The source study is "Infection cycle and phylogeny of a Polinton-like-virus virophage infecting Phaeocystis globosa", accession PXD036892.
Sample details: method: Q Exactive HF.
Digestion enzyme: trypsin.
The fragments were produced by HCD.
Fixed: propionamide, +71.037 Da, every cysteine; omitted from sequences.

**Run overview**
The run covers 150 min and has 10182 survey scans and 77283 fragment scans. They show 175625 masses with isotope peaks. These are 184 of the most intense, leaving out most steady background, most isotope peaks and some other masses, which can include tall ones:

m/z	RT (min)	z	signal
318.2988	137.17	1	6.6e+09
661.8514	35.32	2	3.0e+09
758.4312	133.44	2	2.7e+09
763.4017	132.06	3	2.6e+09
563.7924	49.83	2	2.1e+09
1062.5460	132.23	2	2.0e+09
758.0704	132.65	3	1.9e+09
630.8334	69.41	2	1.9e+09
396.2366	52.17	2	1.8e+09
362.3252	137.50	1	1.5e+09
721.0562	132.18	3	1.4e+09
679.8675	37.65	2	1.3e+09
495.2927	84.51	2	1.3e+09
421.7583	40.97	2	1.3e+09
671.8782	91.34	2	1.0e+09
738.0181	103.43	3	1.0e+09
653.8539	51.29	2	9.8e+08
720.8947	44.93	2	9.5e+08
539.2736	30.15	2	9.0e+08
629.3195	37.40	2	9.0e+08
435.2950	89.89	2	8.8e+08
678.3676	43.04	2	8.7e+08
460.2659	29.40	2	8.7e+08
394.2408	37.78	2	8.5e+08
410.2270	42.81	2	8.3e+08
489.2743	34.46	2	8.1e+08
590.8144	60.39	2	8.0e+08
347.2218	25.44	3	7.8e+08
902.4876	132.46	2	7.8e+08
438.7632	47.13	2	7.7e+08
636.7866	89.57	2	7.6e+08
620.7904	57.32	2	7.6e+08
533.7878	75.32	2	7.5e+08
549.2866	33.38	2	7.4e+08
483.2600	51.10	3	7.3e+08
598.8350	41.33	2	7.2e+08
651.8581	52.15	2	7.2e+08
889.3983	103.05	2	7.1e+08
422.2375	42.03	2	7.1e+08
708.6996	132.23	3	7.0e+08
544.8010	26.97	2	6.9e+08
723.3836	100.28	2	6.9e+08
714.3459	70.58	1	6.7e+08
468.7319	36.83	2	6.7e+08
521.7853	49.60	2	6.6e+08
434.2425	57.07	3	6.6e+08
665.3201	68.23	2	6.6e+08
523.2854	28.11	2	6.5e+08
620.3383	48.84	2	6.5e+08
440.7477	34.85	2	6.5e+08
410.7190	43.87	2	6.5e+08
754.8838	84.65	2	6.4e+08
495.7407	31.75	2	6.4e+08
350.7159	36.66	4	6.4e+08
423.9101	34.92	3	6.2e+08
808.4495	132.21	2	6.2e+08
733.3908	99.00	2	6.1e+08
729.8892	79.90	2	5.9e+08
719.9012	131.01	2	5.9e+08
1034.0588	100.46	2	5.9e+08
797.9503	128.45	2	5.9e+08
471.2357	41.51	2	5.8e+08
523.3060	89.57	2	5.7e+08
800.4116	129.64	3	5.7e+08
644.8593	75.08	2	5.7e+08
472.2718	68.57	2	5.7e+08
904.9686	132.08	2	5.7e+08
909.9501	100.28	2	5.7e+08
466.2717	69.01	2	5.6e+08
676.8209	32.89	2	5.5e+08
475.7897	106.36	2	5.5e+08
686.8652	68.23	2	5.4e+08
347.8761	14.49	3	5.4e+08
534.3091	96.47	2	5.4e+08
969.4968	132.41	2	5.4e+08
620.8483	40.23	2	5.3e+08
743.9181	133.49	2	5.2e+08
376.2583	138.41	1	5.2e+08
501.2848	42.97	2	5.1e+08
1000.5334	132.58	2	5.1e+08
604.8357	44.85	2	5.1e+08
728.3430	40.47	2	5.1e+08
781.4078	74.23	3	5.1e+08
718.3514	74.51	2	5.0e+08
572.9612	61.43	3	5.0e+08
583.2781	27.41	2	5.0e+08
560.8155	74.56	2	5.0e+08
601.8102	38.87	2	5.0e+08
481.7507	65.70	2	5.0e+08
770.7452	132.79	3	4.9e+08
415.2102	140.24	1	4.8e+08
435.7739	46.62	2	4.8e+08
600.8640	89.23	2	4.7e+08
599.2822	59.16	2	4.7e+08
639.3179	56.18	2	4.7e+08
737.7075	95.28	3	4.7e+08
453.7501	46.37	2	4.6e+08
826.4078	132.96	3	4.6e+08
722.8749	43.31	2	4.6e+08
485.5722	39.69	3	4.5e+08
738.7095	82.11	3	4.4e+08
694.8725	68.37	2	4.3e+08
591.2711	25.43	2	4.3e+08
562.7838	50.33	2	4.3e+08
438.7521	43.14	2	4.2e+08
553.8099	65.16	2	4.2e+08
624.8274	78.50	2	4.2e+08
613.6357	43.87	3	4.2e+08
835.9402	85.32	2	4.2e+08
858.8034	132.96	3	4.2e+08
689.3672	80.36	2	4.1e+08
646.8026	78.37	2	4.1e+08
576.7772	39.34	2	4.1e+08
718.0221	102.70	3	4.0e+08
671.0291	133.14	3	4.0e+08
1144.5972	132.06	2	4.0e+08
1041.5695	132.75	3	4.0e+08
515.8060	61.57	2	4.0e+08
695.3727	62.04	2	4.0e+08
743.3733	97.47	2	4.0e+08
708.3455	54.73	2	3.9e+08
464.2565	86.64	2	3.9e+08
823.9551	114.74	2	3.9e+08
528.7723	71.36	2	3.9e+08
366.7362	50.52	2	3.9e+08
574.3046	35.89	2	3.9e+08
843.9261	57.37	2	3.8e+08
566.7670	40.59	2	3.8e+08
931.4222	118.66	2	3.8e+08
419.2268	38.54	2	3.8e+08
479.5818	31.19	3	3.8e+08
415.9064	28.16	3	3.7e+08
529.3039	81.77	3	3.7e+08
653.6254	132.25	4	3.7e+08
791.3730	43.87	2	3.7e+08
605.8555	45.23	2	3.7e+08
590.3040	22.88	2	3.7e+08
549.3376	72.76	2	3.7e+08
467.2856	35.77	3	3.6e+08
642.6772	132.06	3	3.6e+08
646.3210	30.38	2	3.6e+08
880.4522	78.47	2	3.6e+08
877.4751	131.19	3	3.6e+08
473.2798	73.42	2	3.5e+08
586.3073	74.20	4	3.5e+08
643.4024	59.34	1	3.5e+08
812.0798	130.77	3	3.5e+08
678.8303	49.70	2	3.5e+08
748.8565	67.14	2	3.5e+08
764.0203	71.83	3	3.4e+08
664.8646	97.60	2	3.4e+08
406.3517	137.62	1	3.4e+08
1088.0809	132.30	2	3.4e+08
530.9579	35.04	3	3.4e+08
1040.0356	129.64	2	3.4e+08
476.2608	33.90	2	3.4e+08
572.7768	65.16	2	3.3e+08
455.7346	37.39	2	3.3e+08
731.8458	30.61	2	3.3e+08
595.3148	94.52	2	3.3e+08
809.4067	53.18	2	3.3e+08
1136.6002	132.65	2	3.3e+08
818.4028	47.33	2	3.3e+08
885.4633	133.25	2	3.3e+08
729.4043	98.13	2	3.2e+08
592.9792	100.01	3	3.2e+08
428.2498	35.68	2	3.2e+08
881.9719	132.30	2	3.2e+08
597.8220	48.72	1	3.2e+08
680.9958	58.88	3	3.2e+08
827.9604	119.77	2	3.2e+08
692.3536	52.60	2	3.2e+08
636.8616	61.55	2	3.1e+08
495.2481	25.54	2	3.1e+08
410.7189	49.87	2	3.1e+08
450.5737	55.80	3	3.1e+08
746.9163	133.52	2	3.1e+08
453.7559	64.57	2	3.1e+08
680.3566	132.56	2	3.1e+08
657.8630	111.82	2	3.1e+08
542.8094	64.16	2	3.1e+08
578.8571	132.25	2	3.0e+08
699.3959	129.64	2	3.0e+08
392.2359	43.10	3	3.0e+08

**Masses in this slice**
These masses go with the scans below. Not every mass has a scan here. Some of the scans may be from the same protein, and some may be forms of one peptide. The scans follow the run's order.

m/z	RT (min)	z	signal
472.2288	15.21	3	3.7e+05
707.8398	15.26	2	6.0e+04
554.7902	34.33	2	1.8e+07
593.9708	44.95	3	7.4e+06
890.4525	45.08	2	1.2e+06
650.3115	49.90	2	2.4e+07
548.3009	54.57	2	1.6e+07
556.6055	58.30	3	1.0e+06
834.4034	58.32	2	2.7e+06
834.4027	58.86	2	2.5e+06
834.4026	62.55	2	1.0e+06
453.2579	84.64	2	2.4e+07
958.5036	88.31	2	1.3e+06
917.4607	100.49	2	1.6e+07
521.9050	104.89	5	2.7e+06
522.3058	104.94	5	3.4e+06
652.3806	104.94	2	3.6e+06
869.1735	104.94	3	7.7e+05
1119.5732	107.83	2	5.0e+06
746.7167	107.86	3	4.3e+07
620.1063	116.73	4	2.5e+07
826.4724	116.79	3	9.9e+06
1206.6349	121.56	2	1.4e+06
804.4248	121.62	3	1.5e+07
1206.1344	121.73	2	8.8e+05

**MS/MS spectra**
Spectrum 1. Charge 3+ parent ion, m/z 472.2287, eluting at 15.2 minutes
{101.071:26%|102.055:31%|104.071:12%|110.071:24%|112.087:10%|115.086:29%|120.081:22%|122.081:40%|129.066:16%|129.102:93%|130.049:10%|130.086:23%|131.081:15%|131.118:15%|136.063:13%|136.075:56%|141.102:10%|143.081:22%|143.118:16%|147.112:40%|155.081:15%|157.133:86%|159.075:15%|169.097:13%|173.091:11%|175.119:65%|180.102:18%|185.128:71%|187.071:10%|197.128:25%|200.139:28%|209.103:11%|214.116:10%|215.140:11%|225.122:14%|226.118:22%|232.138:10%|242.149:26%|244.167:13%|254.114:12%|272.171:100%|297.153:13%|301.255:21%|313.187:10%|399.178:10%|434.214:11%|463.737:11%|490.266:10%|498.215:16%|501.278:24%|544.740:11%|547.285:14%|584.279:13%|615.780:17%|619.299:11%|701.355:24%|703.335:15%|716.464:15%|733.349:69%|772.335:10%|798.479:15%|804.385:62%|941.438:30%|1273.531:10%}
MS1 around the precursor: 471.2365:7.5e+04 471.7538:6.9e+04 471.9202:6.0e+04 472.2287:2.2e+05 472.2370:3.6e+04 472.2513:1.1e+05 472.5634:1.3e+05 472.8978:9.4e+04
Call: LAAAM[Oxidation]HAGEAATER (fairly confident, 90%)
Peak assignments:
  102.055 E immonium
  110.071 H immonium
  112.087 R-NH3 immonium
  157.133 a2
  175.119 y1
  185.128 b2
  544.740 y10(2+)
  547.285 y5
  615.780 y12(2+)
  733.349 y7
  804.385 y8
  941.438 y9

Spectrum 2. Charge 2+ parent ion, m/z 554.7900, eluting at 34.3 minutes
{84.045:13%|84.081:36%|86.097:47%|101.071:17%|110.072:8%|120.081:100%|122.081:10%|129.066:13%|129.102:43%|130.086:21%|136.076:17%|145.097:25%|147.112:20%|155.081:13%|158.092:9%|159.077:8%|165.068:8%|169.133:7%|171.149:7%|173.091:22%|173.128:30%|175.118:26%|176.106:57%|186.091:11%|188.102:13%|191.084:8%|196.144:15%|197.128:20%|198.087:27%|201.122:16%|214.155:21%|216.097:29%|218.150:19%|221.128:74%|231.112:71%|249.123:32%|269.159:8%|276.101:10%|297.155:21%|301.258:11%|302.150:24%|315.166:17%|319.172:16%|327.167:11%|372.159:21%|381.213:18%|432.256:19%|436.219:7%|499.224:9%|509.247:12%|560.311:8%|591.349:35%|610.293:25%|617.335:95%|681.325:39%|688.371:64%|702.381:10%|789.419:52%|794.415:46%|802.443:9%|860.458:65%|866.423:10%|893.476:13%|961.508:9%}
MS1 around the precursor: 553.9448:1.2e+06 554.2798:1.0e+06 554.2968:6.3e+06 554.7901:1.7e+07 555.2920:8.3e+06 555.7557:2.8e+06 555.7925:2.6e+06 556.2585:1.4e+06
Call: FTATAGQLSGR (confident, 99%)
Peak assignments:
  84.045 Q-NH3 immonium
  86.097 L/I immonium
  101.071 Q immonium
  120.081 F immonium
  129.066 internal AG
  145.097 internal TA-CO
  155.081 internal TA-H2O
  158.092 y1-NH3
  173.091 internal TA
  173.128 internal LS-CO
  175.118 y1
  201.122 internal LS
  221.128 a2
  231.112 b2-H2O
  249.123 b2
  302.150 b3-H2O
  319.172 y3
  432.256 y4
  560.311 y5
  617.335 y6
  688.371 y7
  789.419 y8
  860.458 y9
  961.508 y10

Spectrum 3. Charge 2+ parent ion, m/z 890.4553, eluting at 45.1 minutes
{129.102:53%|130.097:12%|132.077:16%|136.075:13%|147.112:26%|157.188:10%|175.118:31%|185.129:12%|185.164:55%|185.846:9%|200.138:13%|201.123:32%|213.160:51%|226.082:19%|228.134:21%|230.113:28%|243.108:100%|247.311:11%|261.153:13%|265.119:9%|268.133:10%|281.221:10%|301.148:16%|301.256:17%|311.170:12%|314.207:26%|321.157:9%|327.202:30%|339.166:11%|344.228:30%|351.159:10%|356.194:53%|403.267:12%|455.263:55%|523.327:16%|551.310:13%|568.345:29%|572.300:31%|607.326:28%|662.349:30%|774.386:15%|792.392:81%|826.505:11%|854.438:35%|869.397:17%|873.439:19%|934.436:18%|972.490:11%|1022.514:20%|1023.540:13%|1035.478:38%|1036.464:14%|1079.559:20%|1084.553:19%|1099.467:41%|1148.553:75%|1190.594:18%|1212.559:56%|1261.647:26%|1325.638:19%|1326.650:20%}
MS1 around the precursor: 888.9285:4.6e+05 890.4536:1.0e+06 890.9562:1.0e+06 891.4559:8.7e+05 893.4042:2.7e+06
Call: VINQILTEM[Oxidation]DGM[Oxidation]GAKK (confident, 99%)
Peak assignments:
  129.102 y1-H2O
  147.112 y1
  185.164 a2
  213.160 b2
  327.202 b3
  356.194 internal INQ
  403.267 y4
  455.263 b4
  551.310 b5-NH3
  568.345 b5
  607.326 y6
  869.397 y8
  1035.478 y10-CH4SO
  1099.467 y10
  1148.553 y11-CH4SO
  1212.559 y11
  1261.647 y12-CH4SO
  1325.638 y12
  1326.650 y12 M+1

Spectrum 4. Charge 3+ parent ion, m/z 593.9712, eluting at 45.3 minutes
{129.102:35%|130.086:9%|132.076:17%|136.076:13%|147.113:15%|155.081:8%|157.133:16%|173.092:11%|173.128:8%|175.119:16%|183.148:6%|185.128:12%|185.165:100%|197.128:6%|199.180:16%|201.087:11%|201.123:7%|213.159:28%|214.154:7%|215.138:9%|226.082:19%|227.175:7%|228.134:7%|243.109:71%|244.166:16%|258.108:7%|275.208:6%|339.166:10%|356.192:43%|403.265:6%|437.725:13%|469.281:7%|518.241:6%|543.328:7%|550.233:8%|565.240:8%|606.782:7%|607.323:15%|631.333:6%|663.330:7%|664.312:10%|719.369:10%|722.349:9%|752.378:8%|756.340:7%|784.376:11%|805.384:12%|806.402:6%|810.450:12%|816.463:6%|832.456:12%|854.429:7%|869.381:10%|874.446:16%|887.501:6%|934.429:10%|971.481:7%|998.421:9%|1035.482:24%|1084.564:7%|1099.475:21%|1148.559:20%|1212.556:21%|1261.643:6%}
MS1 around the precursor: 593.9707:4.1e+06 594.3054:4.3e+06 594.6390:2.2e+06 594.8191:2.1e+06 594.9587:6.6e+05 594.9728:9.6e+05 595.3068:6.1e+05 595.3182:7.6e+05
The same neutral mass as scan 3, in a different charge state and at about the same time. Shared peaks include that scan's b2, y1, y4, y6, y8, y10 and y11.
Call: VINQILTEM[Oxidation]DGM[Oxidation]GAKK (confident, 99%)
Peak assignments:
  129.102 y1-H2O
  130.086 y1-NH3
  147.113 y1
  185.165 a2
  213.159 b2
  275.208 y2
  356.192 internal INQ
  403.265 y4
  543.328 y6-CH4SO
  606.782 y11(2+)
  607.323 y6
  663.330 y12(2+)
  722.349 y7
  752.378 y14-CH4SO(2+)
  784.376 y14(2+)
  805.384 y8-CH4SO
  869.381 y8
  934.429 y9-CH4SO
  998.421 y9
  1035.482 y10-CH4SO
  1099.475 y10
  1148.559 y11-CH4SO
  1212.556 y11
  1261.643 y12-CH4SO

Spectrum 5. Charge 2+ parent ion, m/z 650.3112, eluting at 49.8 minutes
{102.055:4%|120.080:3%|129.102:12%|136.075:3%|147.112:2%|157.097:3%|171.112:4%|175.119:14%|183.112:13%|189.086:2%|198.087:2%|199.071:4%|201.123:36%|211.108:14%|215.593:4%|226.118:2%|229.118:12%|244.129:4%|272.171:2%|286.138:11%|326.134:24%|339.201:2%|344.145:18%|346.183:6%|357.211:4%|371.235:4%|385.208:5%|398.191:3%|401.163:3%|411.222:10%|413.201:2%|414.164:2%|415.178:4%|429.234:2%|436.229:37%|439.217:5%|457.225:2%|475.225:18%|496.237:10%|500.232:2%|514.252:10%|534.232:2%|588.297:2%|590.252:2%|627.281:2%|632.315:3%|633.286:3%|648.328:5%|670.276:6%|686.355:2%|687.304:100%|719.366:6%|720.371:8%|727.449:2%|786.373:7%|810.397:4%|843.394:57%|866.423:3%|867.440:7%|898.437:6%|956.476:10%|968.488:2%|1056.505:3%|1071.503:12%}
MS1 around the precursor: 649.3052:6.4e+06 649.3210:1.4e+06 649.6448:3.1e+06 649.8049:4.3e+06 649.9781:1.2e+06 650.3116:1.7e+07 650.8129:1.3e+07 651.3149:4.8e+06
Call: EVDIGVPDENGR (confident, 99%)
Peak assignments:
  102.055 a1
  129.102 internal GV-CO
  157.097 internal GV
  171.112 internal IG
  175.119 y1
  201.123 a2
  211.108 b2-H2O
  229.118 b2
  286.138 internal DIG
  326.134 b3-H2O
  344.145 b3
  346.183 y3
  385.208 internal VDIG
  429.234 a4
  439.217 b4-H2O
  457.225 b4
  475.225 y4
  496.237 b5-H2O
  514.252 b5
  590.252 y5
  670.276 y6-NH3
  687.304 y6
  786.373 y7
  843.394 y8
  956.476 y9
  1071.503 y10

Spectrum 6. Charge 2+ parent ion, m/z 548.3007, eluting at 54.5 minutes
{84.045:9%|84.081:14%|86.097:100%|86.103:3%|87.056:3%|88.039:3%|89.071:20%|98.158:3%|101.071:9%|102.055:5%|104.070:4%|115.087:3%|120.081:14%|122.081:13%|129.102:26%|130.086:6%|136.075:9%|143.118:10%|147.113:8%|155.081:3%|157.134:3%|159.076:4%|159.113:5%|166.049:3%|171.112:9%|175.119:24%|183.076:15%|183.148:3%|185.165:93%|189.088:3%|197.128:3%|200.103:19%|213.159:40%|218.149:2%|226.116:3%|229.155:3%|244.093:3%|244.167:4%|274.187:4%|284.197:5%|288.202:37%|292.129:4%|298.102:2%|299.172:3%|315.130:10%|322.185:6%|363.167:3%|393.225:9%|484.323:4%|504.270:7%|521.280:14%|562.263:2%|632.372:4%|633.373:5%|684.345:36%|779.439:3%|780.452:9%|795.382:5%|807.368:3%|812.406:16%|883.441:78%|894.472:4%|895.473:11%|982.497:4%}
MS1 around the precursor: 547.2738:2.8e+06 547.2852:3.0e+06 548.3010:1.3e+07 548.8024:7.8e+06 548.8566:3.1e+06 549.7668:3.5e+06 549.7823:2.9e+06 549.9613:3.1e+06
Call: LVAQYQAFR (confident, 99%)
Peak assignments:
  84.045 Q-NH3 immonium
  86.097 L/I immonium
  101.071 Q immonium
  120.081 F immonium
  136.075 Y immonium
  143.118 internal VA-CO
  171.112 internal VA
  175.119 y1
  185.165 a2
  200.103 internal AQ
  213.159 b2
  284.197 b3
  292.129 internal QY
  299.172 internal VAQ
  322.185 y2
  363.167 internal AQY
  393.225 y3
  521.280 y4
  684.345 y5
  795.382 y6-NH3
  812.406 y6
  883.441 y7
  982.497 y8

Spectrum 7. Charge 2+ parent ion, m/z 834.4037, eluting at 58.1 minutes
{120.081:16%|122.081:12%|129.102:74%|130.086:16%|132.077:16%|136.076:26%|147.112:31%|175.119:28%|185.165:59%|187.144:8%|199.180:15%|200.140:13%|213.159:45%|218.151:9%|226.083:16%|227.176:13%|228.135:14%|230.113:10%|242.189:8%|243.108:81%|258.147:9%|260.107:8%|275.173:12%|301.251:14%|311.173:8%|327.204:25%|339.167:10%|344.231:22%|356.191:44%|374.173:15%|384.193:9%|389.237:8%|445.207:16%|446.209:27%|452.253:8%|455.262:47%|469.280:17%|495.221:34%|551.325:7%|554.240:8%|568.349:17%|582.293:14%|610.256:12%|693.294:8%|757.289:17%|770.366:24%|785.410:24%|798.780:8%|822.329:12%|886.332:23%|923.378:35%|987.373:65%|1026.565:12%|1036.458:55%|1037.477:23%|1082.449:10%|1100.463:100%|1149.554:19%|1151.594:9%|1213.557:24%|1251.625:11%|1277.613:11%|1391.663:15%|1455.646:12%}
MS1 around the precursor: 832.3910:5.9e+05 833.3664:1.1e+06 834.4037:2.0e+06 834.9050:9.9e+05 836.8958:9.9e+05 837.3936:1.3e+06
Against scan 4, this peptide measures about 112.10 Da lighter. The peaks in common include scan 4's b2 and y1. Moved by the same mass: scan 4's y6 to 495.221 (y5 here), y7 to 610.256 (y6 here), y8 to 757.289 (y7 here), y9 to 886.332 (y8 here), y10 to 987.373 (y9 here).
Call: VINQILTEM[Oxidation]DGM[Dioxidation]GAK (fairly confident, 85%)
Peak assignments:
  129.102 y1-H2O
  130.086 y1-NH3
  147.112 y1
  185.165 a2
  199.180 internal IL-CO
  200.140 y2-H2O
  213.159 b2
  218.151 y2
  227.176 internal IL
  228.135 internal IN
  243.108 internal NQ
  258.147 y3-NH3
  275.173 y3
  327.204 b3
  356.191 internal INQ
  455.262 b4
  469.280 internal INQI
  495.221 y5
  551.325 b5-NH3
  568.349 b5
  610.256 y6
  693.294 y7-CH4SO
  757.289 y7
  822.329 y8-CH4SO
  886.332 y8
  923.378 y9-CH4SO
  987.373 y9
  1036.458 y10-CH4SO
  1082.449 y10-H2O
  1100.463 y10
  1149.554 y11-CH4SO
  1213.557 y11
  1277.613 y12-CH4SO
  1455.646 y13

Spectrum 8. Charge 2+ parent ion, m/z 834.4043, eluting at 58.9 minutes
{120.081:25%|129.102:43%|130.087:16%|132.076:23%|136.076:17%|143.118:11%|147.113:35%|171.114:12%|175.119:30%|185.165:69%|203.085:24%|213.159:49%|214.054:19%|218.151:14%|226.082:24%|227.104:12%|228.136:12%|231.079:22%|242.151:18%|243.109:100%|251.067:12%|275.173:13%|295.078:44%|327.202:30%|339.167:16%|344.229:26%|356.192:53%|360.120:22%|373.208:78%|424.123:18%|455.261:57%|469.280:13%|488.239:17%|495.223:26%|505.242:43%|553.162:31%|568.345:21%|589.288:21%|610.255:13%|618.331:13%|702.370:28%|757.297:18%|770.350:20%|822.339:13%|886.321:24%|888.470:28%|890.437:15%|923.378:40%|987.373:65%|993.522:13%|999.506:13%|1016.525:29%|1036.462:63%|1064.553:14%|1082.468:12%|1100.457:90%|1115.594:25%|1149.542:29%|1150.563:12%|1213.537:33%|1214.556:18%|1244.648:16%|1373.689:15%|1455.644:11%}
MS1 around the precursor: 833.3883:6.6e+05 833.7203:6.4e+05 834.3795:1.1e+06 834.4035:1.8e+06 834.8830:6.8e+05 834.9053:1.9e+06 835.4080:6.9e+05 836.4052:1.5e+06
The same precursor as scan 7. Recurring here: scan 7's y3, y5, y6, y8, y9, y10, y11 and y13.
Call: VINQILTEM[Oxidation]DGM[Dioxidation]GAK (fairly confident, 90%)
Peak assignments:
  129.102 y1-H2O
  130.087 y1-NH3
  147.113 y1
  185.165 a2
  213.159 b2
  218.151 y2
  275.173 y3
  327.202 b3
  356.192 internal INQ
  455.261 b4
  469.280 internal INQI
  495.223 y5
  568.345 b5
  610.255 y6
  886.321 y8
  923.378 y9-CH4SO
  987.373 y9
  1036.462 y10-CH4SO
  1100.457 y10
  1149.542 y11-CH4SO
  1213.537 y11
  1455.644 y13

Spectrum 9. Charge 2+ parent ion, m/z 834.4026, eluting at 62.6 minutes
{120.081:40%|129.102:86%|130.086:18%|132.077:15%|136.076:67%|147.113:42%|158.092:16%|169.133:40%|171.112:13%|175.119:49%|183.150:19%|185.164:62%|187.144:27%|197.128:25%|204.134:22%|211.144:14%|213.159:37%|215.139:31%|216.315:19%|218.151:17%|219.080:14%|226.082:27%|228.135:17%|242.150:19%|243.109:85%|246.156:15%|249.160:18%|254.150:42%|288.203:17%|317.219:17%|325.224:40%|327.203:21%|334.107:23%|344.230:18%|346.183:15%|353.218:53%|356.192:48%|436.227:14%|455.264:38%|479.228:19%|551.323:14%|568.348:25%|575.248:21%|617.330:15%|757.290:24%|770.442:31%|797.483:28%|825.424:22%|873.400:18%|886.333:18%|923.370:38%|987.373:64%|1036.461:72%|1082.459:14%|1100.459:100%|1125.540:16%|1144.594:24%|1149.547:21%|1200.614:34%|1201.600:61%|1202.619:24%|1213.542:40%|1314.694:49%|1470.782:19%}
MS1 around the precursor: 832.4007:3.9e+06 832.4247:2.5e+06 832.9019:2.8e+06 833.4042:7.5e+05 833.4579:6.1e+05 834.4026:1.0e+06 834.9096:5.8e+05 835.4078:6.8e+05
The same precursor as scan 7, but 4 min later. A modification may sit on another residue here, which would move the fragments between the two sites. Shared peaks include that scan's b5, y1, y2, y7, y8, y9, y10 and y11.
Call: VINQILTEM[Dioxidation]DGM[Oxidation]GAK (fairly confident, 90%)
Peak assignments:
  129.102 y1-H2O
  130.086 y1-NH3
  147.113 y1
  185.164 a2
  213.159 b2
  218.151 y2
  327.203 b3
  356.192 internal INQ
  455.264 b4
  479.228 y5
  551.323 b5-NH3
  568.348 b5
  757.290 y7
  886.333 y8
  987.373 y9
  1036.461 y10-CH4SO
  1082.459 y10-H2O
  1100.459 y10
  1149.547 y11-CH4SO
  1213.542 y11

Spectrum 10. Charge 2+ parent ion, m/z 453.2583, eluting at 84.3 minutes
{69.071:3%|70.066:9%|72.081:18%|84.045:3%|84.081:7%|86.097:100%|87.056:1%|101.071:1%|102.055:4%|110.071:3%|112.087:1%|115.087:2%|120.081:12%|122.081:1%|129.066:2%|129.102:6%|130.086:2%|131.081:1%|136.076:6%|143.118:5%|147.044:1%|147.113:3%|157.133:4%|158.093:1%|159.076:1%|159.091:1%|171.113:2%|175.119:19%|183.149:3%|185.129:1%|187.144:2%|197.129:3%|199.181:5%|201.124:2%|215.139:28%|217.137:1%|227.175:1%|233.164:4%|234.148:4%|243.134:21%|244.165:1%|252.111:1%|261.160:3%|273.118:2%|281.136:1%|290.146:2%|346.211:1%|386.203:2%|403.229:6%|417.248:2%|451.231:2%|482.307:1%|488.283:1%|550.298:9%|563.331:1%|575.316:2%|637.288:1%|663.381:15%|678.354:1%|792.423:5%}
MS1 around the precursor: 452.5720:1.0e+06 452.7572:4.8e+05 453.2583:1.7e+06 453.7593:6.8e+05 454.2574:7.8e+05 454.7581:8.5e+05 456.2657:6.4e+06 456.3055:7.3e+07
Call: LELLFN[Deamidated]R (fairly confident, 90%) or LELFLN[Deamidated]R (doubtful, 10%)
Peak assignments, taking the likeliest candidate:
  84.045 E-H2O immonium
  86.097 L/I immonium
  102.055 E immonium
  112.087 R-NH3 immonium
  120.081 F immonium
  158.093 y1-NH3
  175.119 y1
  199.181 internal LL-CO
  215.139 a2
  227.175 internal LL
  233.164 internal LF-CO
  243.134 b2
  261.160 internal LF
  273.118 y2-NH3
  290.146 y2
  550.298 y4
  663.381 y5
  792.423 y6

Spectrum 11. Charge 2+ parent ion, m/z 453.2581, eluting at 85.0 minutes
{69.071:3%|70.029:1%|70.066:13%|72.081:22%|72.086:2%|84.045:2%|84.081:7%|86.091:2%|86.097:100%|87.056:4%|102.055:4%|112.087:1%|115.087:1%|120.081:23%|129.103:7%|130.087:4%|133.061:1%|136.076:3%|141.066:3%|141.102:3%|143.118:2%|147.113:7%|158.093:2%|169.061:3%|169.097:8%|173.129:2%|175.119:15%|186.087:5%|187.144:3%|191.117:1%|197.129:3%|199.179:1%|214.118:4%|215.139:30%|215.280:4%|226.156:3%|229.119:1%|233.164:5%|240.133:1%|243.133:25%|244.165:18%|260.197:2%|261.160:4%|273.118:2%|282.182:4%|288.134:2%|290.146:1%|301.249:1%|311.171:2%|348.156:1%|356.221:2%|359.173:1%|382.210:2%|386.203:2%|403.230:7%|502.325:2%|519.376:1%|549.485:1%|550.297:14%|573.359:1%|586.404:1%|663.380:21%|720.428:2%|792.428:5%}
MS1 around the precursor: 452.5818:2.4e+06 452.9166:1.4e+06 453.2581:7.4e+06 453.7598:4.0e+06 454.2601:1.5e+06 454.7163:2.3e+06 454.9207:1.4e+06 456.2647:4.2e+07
Same precursor as scan 10. Shared peaks include that scan's b2, y1, y2, y4, y5 and y6.
Call: LELLFN[Deamidated]R (fairly confident, 90%) or LELFLN[Deamidated]R (doubtful, 10%)
Peak assignments, taking the likeliest candidate:
  84.045 E-H2O immonium
  86.097 L/I immonium
  102.055 E immonium
  112.087 R-NH3 immonium
  120.081 F immonium
  158.093 y1-NH3
  175.119 y1
  215.139 a2
  233.164 internal LF-CO
  243.133 b2
  261.160 internal LF
  273.118 y2-NH3
  290.146 y2
  356.221 b3
  550.297 y4
  663.380 y5
  792.428 y6

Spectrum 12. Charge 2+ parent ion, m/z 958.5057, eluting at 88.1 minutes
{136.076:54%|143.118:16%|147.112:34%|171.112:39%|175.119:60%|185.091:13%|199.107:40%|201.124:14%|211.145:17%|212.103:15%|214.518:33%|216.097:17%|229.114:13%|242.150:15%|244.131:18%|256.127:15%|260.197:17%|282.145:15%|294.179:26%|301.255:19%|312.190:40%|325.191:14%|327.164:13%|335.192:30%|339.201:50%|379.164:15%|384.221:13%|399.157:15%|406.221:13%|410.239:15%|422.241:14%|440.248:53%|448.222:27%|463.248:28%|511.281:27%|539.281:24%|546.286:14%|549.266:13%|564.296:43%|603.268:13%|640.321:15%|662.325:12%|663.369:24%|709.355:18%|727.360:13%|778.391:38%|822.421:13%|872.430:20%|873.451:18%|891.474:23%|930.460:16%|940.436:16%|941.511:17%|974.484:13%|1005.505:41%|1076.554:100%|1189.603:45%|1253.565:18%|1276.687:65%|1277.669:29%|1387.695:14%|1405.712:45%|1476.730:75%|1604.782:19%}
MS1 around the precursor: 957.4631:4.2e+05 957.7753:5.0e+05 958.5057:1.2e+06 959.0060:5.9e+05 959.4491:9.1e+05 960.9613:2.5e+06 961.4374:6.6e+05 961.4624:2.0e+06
Call: TPLQAESIANIDVTGASTK (confident, 99%)
Peak assignments:
  147.112 y1
  171.112 a2
  199.107 b2
  201.124 internal SI
  211.145 internal PL
  216.097 internal GAS
  242.150 internal LQ
  294.179 b3-H2O
  312.190 b3
  335.192 y3
  339.201 internal PLQ
  410.239 internal PLQA
  422.241 b4-H2O
  440.248 b4
  463.248 y5
  511.281 b5
  539.281 internal PLQAE
  546.286 y6-H2O
  564.296 y6
  640.321 b6
  663.369 y7
  709.355 b7-H2O
  727.360 b7
  778.391 y8
  822.421 b8-H2O
  891.474 y9
  1005.505 y10
  1076.554 y11
  1387.695 y14-H2O
  1405.712 y14
  1476.730 y15

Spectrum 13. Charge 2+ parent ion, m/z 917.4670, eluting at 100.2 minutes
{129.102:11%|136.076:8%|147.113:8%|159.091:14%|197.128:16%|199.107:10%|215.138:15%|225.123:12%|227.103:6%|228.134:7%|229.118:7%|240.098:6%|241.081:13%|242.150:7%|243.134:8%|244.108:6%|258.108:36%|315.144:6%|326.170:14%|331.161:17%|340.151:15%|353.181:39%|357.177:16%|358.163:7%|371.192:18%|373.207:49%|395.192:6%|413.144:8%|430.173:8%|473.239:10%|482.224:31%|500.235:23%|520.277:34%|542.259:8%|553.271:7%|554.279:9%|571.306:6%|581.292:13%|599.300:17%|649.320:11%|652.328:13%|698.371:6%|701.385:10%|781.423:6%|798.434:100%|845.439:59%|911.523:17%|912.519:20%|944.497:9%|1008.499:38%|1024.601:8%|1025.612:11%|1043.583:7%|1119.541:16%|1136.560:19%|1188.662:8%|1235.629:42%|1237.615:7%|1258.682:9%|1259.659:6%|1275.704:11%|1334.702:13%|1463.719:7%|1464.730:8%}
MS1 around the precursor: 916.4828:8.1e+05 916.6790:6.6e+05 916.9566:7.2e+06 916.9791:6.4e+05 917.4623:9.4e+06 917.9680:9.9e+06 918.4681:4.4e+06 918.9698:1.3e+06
Call: ELQEVVQYPVEFPEK (confident, 99%)
Peak assignments:
  129.102 y1-H2O
  136.076 Y immonium
  147.113 y1
  197.128 internal PV
  199.107 internal PE-CO
  215.138 a2
  225.123 b2-H2O
  227.103 internal PE
  228.134 internal VQ
  229.118 internal EV
  240.098 internal QE-H2O
  242.150 internal LQ
  243.134 b2
  258.108 internal QE
  326.170 internal PVE
  353.181 b3-H2O
  357.177 internal QEV
  371.192 b3
  373.207 y3
  473.239 internal PVEF
  482.224 b4-H2O
  500.235 b4
  520.277 y4
  571.306 a5
  581.292 b5-H2O
  599.300 b5
  649.320 y5
  698.371 b6
  845.439 y7
  1008.499 y8
  1119.541 y9-NH3
  1136.560 y9
  1235.629 y10
  1334.702 y11

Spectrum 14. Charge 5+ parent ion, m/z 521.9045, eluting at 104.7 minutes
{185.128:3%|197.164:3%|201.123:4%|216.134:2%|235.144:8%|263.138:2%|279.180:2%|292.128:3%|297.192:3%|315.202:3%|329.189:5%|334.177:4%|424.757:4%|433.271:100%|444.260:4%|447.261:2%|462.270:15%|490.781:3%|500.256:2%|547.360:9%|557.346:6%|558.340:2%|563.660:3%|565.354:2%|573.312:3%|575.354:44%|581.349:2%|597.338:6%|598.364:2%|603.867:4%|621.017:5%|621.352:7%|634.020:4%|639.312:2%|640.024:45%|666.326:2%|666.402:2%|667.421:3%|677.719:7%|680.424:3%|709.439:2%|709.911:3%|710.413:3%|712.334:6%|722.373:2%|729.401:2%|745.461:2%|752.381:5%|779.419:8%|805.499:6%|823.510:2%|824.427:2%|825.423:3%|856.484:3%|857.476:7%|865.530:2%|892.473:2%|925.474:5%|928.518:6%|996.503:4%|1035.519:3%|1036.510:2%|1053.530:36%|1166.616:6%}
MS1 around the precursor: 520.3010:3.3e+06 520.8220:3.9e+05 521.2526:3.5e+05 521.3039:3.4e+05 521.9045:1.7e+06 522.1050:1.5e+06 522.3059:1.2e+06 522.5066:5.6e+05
Call: KSVFIIGATNRPDIIDPAVLRPGR (confident, 98%)
Peak assignments:
  216.134 b2
  297.192 b3-H2O
  315.202 b3
  329.189 y3
  334.177 internal SVF
  424.757 y8-NH3(2+)
  433.271 y8(2+)
  444.260 b4-H2O
  447.261 internal SVFI
  462.270 b4
  490.781 y9(2+)
  547.360 a5
  557.346 b5-H2O
  563.660 y15(3+)
  575.354 b5
  581.349 y5-NH3
  597.338 y16(3+)
  603.867 y11(2+)
  621.017 y17(3+)
  621.352 y17(3+) M+1
  640.024 y18(3+)
  677.719 y19(3+)
  680.424 y6-NH3
  709.911 y13(2+)
  710.413 y13(2+) M+1
  745.461 b7
  865.530 y8

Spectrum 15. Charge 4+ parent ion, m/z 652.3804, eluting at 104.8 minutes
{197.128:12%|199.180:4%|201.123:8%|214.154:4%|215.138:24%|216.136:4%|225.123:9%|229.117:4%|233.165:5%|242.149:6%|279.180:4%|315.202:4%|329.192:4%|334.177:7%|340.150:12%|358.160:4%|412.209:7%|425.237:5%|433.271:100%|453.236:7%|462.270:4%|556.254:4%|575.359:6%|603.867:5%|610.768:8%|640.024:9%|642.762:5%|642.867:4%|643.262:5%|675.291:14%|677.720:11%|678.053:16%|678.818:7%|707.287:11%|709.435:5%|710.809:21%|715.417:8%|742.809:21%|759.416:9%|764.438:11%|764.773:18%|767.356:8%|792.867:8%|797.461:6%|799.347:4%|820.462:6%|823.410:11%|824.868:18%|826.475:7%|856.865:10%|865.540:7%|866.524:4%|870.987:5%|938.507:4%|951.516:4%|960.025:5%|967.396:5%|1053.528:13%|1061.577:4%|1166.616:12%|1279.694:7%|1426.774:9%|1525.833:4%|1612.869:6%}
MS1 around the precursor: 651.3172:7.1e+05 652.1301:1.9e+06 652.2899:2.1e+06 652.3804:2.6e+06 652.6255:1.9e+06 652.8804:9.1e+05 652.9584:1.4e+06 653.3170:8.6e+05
Call: KSVFIIGATNRPDIIDPAVLRPGR isolated at M+1 (fairly confident, 90%)
Peak assignments:
  216.136 b2
  242.149 internal IGA
  279.180 b5-H2O(2+)
  315.202 b3
  329.192 y3
  334.177 internal SVF
  433.271 y8(2+)
  462.270 b4
  575.359 b5
  603.867 y11(2+)
  640.024 y18(3+)
  642.867 b12(2+)
  677.720 y19(3+)
  678.053 y19(3+) M+1
  715.417 y20(3+)
  764.438 y21(3+)
  764.773 y21(3+) M+1
  797.461 y22(3+)
  826.475 y23(3+)
  865.540 y8
  870.987 b16(2+)

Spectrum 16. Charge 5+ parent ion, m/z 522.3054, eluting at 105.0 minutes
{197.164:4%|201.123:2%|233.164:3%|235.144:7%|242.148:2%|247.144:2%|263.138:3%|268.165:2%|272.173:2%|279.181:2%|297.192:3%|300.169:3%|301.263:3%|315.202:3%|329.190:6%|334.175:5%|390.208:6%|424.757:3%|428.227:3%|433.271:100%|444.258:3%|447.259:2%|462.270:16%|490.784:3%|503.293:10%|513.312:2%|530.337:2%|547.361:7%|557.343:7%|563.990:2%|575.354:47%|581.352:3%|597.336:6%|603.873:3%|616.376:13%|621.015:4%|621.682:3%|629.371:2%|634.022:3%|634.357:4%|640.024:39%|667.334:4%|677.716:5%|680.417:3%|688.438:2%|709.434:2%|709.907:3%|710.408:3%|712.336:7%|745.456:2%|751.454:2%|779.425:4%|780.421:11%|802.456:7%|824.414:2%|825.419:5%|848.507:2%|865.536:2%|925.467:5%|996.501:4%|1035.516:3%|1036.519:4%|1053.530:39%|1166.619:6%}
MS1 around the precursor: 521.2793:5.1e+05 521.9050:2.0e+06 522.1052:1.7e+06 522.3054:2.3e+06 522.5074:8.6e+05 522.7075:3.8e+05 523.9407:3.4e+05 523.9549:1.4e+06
Call: KSVFIIGATNRPDIIDPAVLRPGR isolated at M+2 (fairly confident, 90%)
Peak assignments:
  242.148 internal IGA
  247.144 internal VF
  268.165 internal PAV
  297.192 b3-H2O
  315.202 b3
  329.190 y3
  334.175 internal SVF
  424.757 y8-NH3(2+)
  433.271 y8(2+)
  444.258 b4-H2O
  447.259 internal SVFI
  462.270 b4
  490.784 y9(2+)
  547.361 a5
  557.343 b5-H2O
  575.354 b5
  581.352 y5-NH3
  597.336 y16(3+)
  603.873 y11(2+)
  621.015 y17(3+)
  634.357 b12-NH3(2+)
  640.024 y18(3+)
  677.716 y19(3+)
  680.417 y6-NH3
  688.438 b6
  709.907 y13(2+)
  710.408 y13(2+) M+1
  745.456 b7
  751.454 y7-NH3
  848.507 y8-NH3
  865.536 y8

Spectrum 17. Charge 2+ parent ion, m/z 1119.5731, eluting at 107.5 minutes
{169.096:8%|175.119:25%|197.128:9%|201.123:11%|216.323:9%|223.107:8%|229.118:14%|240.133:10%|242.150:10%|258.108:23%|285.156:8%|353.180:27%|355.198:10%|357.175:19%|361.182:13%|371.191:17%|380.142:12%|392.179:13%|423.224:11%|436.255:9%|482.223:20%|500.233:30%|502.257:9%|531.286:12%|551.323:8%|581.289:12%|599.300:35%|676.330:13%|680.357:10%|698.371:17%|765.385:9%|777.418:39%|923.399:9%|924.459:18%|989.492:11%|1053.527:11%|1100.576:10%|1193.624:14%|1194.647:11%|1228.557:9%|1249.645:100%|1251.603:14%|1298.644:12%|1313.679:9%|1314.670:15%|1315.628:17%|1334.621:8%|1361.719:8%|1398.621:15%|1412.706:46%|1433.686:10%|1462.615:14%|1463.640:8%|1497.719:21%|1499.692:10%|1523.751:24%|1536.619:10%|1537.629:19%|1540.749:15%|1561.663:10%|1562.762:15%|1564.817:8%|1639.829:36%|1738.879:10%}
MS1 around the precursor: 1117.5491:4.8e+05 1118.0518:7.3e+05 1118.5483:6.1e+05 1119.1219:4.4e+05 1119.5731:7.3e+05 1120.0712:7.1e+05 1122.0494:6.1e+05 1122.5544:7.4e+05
Against scan 13, this peptide measures about 404.21 Da heavier. The peaks in common include scan 13's b3, b4, b5 and b6. Shifted by that mass: scan 13's y1 to 551.323 (y4 here), y3 to 777.418 (y6 here), y5 to 1053.527 (y8 here), y7 to 1249.645 (y10 here), y8 to 1412.706 (y11 here).
Call: ELQEVVQYPVEFPEKFEK (confident, 99%)
Peak assignments:
  197.128 internal PV
  201.123 internal EV-CO
  229.118 internal EV
  242.150 internal LQ
  258.108 internal QE
  353.180 b3-H2O
  355.198 internal PEK
  357.175 internal QEV
  371.191 b3
  423.224 y3
  482.223 b4-H2O
  500.233 b4
  551.323 y4
  581.289 b5-H2O
  599.300 b5
  680.357 y5
  698.371 b6
  777.418 y6
  989.492 b8
  1053.527 y8
  1249.645 y10
  1314.670 b11
  1412.706 y11
  1523.751 y12-NH3
  1540.749 y12
  1639.829 y13
  1738.879 y14

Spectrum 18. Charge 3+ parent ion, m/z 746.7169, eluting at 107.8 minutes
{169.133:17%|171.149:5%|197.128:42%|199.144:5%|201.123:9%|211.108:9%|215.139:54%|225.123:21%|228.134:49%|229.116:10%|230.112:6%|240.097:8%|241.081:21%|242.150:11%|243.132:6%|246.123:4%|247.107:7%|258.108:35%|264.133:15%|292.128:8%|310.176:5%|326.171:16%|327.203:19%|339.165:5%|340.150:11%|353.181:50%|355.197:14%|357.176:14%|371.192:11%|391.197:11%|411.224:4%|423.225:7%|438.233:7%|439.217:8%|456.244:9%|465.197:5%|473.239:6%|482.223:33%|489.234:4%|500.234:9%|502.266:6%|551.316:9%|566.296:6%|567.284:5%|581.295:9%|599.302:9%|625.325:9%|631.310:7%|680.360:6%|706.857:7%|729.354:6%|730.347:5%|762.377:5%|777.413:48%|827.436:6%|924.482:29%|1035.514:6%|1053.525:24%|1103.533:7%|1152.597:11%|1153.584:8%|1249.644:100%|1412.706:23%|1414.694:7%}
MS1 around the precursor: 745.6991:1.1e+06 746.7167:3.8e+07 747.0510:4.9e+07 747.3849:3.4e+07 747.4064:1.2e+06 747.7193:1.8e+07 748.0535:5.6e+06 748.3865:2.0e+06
The same neutral mass as scan 17, in a different charge state and at about the same time. Shared peaks include that scan's b5, y3, y4, y5, y6, y8, y10 and y11.
Call: ELQEVVQYPVEFPEKFEK (confident, 99%)
Peak assignments:
  169.133 internal PV-CO
  171.149 internal VV-CO
  197.128 internal PV
  199.144 internal VV
  201.123 internal EV-CO
  211.108 internal EV-H2O
  215.139 a2
  225.123 b2-H2O
  228.134 internal VQ
  229.116 internal EV
  230.112 internal QE-CO
  240.097 internal QE-H2O
  242.150 internal LQ
  243.132 b2
  258.108 internal QE
  264.133 internal QY-CO
  292.128 internal QY
  326.171 internal PVE
  327.203 internal VVQ
  339.165 internal QEV-H2O
  353.181 b3-H2O
  355.197 internal PEK
  357.176 internal QEV
  371.192 b3
  391.197 internal VQY
  423.225 y3
  456.244 internal QEVV
  473.239 internal PVEF
  482.223 b4-H2O
  489.234 internal YPVE
  500.234 b4
  502.266 internal FPEK
  551.316 y4
  581.295 b5-H2O
  599.302 b5
  625.325 y10(2+)
  631.310 internal PEKFE
  680.360 y5
  706.857 y11(2+)
  762.377 y12-NH3(2+)
  777.413 y6
  924.482 y7
  1035.514 y8-H2O
  1053.525 y8
  1152.597 y9
  1249.644 y10
  1412.706 y11

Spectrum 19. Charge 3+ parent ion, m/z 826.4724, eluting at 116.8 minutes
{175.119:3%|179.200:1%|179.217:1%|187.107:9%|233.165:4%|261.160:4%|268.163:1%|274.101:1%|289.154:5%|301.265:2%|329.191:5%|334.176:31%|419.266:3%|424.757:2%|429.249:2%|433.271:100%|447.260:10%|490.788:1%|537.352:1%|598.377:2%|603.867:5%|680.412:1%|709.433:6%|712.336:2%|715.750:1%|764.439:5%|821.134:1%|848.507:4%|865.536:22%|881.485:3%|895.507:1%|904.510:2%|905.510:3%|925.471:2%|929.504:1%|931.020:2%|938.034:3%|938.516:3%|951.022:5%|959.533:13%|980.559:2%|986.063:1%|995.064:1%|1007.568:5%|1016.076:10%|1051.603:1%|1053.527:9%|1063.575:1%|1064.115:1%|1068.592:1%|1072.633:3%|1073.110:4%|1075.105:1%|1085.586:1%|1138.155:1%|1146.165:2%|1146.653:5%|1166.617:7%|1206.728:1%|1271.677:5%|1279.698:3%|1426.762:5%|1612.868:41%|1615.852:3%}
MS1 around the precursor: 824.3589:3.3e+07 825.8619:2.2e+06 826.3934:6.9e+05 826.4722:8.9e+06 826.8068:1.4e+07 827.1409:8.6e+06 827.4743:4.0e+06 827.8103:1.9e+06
Compared with scan 14, the neutral mass is about 128.09 Da lighter. Recurring here: scan 14's y3, y8, y8(2+), y9(2+) and y11(2+). Moved by the same mass: that scan's b3 to 187.107 (b2 here), b4 to 334.176 (b3 here), b5 to 447.260 (b4 here).
Call: SVFIIGATNRPDIIDPAVLRPGR (confident, 99%)
Peak assignments:
  175.119 y1
  187.107 b2
  233.165 internal FI-CO
  261.160 internal FI
  268.163 internal PAV
  329.191 y3
  334.176 b3
  419.266 a4
  424.757 y8-NH3(2+)
  429.249 b4-H2O
  433.271 y8(2+)
  447.260 b4
  490.788 y9(2+)
  537.352 internal PAVLR
  598.377 y5
  603.867 y11(2+)
  680.412 y6-NH3
  764.439 y21(3+)
  848.507 y8-NH3
  865.536 y8
  895.507 y16(2+)
  931.020 y17(2+)
  951.022 y18-NH3(2+)
  959.533 y18(2+)
  980.559 y9
  1007.568 y19-NH3(2+)
  1016.076 y19(2+)
  1075.105 b20(2+)
  1206.728 y11
  1271.677 b12
  1612.868 b15

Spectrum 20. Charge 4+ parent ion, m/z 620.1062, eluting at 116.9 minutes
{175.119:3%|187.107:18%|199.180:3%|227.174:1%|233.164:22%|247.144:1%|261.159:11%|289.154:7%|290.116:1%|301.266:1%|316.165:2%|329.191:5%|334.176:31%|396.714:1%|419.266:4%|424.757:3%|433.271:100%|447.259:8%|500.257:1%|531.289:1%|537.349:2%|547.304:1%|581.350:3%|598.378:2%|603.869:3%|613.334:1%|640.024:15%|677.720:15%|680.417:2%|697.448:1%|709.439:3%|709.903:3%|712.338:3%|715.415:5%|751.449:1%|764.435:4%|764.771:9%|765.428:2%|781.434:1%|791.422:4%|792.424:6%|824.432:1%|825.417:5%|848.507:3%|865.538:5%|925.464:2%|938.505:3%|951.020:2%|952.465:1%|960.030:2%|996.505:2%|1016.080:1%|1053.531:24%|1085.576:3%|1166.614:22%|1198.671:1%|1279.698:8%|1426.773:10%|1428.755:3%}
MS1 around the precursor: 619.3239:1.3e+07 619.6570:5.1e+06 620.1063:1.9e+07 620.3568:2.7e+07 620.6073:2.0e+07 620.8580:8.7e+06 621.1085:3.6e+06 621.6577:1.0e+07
The same neutral mass as scan 19, at another charge and at about the same time. The peaks in common include scan 19's y1, y3, y5, y8, y8(2+), y11(2+), y19(2+) and y21(3+).
Call: SVFIIGATNRPDIIDPAVLRPGR (confident, 99%)
Peak assignments:
  175.119 y1
  187.107 b2
  199.180 internal II-CO
  227.174 internal II
  233.164 internal FI-CO
  247.144 internal VF
  261.159 internal FI
  316.165 b3-H2O
  329.191 y3
  334.176 b3
  419.266 a4
  424.757 y8-NH3(2+)
  433.271 y8(2+)
  447.259 b4
  537.349 internal PAVLR
  581.350 y5-NH3
  598.378 y5
  603.869 y11(2+)
  640.024 y18(3+)
  677.720 y19(3+)
  680.417 y6-NH3
  697.448 y6
  709.903 y13(2+)
  715.415 y20(3+)
  751.449 y7-NH3
  764.435 y21(3+)
  764.771 y21(3+) M+1
  848.507 y8-NH3
  865.538 y8
  951.020 y18-NH3(2+)
  1016.080 y19(2+)

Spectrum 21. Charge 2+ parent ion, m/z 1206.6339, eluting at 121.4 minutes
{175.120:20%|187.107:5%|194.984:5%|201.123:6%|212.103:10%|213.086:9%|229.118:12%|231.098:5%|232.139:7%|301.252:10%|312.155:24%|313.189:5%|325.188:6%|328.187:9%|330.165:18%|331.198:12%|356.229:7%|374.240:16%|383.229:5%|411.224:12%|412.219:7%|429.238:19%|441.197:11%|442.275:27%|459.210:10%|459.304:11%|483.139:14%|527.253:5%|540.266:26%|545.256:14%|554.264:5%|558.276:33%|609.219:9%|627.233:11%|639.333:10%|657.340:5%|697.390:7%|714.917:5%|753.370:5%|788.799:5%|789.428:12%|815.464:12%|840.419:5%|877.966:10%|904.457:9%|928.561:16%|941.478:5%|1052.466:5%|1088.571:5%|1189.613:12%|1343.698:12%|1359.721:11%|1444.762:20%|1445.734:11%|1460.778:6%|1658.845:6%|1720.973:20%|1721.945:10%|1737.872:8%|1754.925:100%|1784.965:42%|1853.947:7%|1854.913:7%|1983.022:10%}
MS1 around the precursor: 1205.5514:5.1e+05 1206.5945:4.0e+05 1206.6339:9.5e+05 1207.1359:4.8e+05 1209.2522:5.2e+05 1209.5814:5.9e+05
Call: ETVVEVPNVTWNDIGGLEGVKR isolated at M+1 (confident, 99%)
Peak assignments:
  175.120 y1
  201.123 internal TV
  212.103 internal PN
  213.086 b2-H2O
  229.118 internal VE
  231.098 b2
  312.155 b3-H2O
  328.187 internal VVE
  330.165 b3
  411.224 b4-H2O
  412.219 internal PNVT
  429.238 b4
  442.275 y4-NH3
  459.304 y4
  540.266 b5-H2O
  558.276 b5
  639.333 b6-H2O
  657.340 b6
  815.464 y8
  877.966 y16(2+)
  928.561 y9
  1343.698 y12
  1444.762 y13
  1737.872 y16-NH3
  1754.925 y16
  1983.022 y18

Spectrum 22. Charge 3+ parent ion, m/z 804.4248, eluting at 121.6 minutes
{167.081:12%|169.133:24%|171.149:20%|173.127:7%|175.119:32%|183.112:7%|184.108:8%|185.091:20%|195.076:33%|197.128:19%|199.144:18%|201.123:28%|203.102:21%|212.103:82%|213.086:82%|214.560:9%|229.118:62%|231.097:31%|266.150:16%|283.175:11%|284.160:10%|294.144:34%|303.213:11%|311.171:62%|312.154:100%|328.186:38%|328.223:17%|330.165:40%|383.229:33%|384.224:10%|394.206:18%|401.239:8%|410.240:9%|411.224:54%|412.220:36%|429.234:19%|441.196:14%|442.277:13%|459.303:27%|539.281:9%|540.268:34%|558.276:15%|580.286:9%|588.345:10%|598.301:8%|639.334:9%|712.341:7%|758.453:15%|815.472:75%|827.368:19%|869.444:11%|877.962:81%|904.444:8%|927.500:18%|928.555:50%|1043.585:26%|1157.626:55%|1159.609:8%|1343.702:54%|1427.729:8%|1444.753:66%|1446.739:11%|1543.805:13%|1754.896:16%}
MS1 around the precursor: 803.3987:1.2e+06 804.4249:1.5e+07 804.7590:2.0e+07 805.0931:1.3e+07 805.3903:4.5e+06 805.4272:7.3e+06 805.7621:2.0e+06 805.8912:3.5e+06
Call: ETVVEVPNVTWNDIGGLEGVKR (confident, 99%)
Peak assignments:
  169.133 internal VP-CO
  171.149 internal VV-CO
  173.127 internal TV-CO
  175.119 y1
  183.112 internal TV-H2O
  184.108 internal PN-CO
  197.128 internal VP
  199.144 internal VV
  201.123 internal TV
  203.102 a2
  212.103 internal PN
  213.086 b2-H2O
  229.118 internal VE
  231.097 b2
  303.213 y2
  311.171 internal VPN
  312.154 b3-H2O
  328.186 internal VVE
  330.165 b3
  401.239 a4
  410.240 internal VPNV
  411.224 b4-H2O
  412.220 internal PNVT
  429.234 b4
  442.277 y4-NH3
  459.303 y4
  540.268 b5-H2O
  558.276 b5
  588.345 y5
  598.301 internal PNVTW
  639.334 b6-H2O
  712.341 internal PNVTWN
  758.453 y7
  815.472 y8
  869.444 y16-NH3(2+)
  877.962 y16(2+)
  927.500 y17(2+)
  928.555 y9
  1043.585 y10
  1157.626 y11
  1343.702 y12
  1427.729 y13-NH3
  1444.753 y13

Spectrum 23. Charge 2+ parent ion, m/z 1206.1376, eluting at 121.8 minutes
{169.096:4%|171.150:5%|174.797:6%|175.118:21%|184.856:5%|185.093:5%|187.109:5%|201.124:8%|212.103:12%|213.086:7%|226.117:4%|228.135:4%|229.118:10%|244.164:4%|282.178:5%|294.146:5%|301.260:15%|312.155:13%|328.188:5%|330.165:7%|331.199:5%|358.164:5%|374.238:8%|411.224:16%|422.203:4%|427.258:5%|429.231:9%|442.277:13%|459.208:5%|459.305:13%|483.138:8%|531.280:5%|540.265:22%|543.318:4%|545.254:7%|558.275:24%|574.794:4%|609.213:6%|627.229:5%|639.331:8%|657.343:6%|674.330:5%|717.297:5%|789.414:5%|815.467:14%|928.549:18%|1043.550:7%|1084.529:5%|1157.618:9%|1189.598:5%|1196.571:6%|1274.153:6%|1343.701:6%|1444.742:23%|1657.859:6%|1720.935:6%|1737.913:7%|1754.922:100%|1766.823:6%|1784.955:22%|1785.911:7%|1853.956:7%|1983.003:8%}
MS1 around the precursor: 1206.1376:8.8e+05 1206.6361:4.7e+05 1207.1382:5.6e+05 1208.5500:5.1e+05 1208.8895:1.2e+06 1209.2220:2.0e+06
The same neutral mass as scan 22, in a different charge state and at about the same time. Recurring here: that scan's b5, y1, y4, y8, y9, y11, y12 and y13.
Call: ETVVEVPNVTWNDIGGLEGVKR (confident, 99%)
Peak assignments:
  175.118 y1
  201.124 internal TV
  212.103 internal PN
  213.086 b2-H2O
  228.135 internal IGG
  229.118 internal VE
  312.155 b3-H2O
  328.188 internal VVE
  330.165 b3
  411.224 b4-H2O
  429.231 b4
  442.277 y4-NH3
  459.305 y4
  540.265 b5-H2O
  558.275 b5
  639.331 b6-H2O
  657.343 b6
  815.467 y8
  928.549 y9
  1157.618 y11
  1343.701 y12
  1444.742 y13
  1657.859 y15
  1737.913 y16-NH3
  1754.922 y16
  1853.956 y17
  1983.003 y18

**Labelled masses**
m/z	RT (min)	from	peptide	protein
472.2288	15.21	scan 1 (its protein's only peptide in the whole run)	LAAAM[Oxidation]HAGEAATER	Protein CASP (A0A7S0I3V1) (rests on one peptide)
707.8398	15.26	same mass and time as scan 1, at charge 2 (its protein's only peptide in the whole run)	LAAAM[Oxidation]HAGEAATER	Protein CASP (A0A7S0I3V1) (rests on one peptide)
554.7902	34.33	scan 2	FTATAGQLSGR	Calmodulin (A0A7S0H9Z9)
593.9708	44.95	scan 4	VINQILTEM[Oxidation]DGM[Oxidation]GAKK	AAA+ ATPase domain-containing protein (A0A7S0EFU5)
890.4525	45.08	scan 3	VINQILTEM[Oxidation]DGM[Oxidation]GAKK	AAA+ ATPase domain-containing protein (A0A7S0EFU5)
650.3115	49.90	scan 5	EVDIGVPDENGR	AAA+ ATPase domain-containing protein (A0A7S0EFU5)
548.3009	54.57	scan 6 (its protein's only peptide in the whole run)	LVAQYQAFR	Plastid lipid-associated protein/fibrillin conserved domain-containing protein (A0A7S0NGC6) (rests on one peptide)
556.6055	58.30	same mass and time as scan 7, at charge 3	VINQILTEM[Oxidation]DGM[Dioxidation]GAK	AAA+ ATPase domain-containing protein (A0A7S0EFU5)
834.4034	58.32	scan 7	VINQILTEM[Oxidation]DGM[Dioxidation]GAK	AAA+ ATPase domain-containing protein (A0A7S0EFU5)
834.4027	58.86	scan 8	VINQILTEM[Oxidation]DGM[Dioxidation]GAK	AAA+ ATPase domain-containing protein (A0A7S0EFU5)
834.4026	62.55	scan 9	VINQILTEM[Dioxidation]DGM[Oxidation]GAK	AAA+ ATPase domain-containing protein (A0A7S0EFU5)
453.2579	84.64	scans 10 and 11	LELLFN[Deamidated]R	Calmodulin (A0A7S0H9Z9)
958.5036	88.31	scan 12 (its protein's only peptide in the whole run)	TPLQAESIANIDVTGASTK	Plastid lipid-associated protein/fibrillin conserved domain-containing protein (A0A7S0HND1) (rests on one peptide)
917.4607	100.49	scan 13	ELQEVVQYPVEFPEK	AAA+ ATPase domain-containing protein (A0A7S0EFU5)
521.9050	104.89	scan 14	KSVFIIGATNRPDIIDPAVLRPGR	AAA+ ATPase domain-containing protein (A0A7S0EFU5)
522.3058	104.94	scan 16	KSVFIIGATNRPDIIDPAVLRPGR isolated at M+2	AAA+ ATPase domain-containing protein (A0A7S0EFU5)
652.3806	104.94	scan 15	KSVFIIGATNRPDIIDPAVLRPGR isolated at M+1	AAA+ ATPase domain-containing protein (A0A7S0EFU5)
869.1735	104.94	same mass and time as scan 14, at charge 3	KSVFIIGATNRPDIIDPAVLRPGR	AAA+ ATPase domain-containing protein (A0A7S0EFU5)
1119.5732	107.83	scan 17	ELQEVVQYPVEFPEKFEK	AAA+ ATPase domain-containing protein (A0A7S0EFU5)
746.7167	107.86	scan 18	ELQEVVQYPVEFPEKFEK	AAA+ ATPase domain-containing protein (A0A7S0EFU5)
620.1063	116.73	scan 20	SVFIIGATNRPDIIDPAVLRPGR	AAA+ ATPase domain-containing protein (A0A7S0EFU5)
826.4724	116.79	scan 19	SVFIIGATNRPDIIDPAVLRPGR	AAA+ ATPase domain-containing protein (A0A7S0EFU5)
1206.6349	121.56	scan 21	ETVVEVPNVTWNDIGGLEGVKR isolated at M+1	AAA+ ATPase domain-containing protein (A0A7S0EFU5)
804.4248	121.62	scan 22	ETVVEVPNVTWNDIGGLEGVKR	AAA+ ATPase domain-containing protein (A0A7S0EFU5)
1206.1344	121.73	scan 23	ETVVEVPNVTWNDIGGLEGVKR	AAA+ ATPase domain-containing protein (A0A7S0EFU5)

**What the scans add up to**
- Scans 2, 10 and 11: 2 peptides of Calmodulin (PANT1444_LOCUS1375, A0A7S0H9Z9, Phaeocystis antarctica). These scans cover residues 137-147 and 222-228 of its 442 residues.
- Scans 3, 4, 5, 7, 8, 9, 13, 14, 15, 16, 17, 18, 19, 20, 21, 22 and 23: 8 peptides of AAA+ ATPase domain-containing protein (PANT1444_LOCUS8165, A0A7S0EFU5, Phaeocystis antarctica). These scans cover residues 6-17, 106-145 and 240-278 of its 281 residues.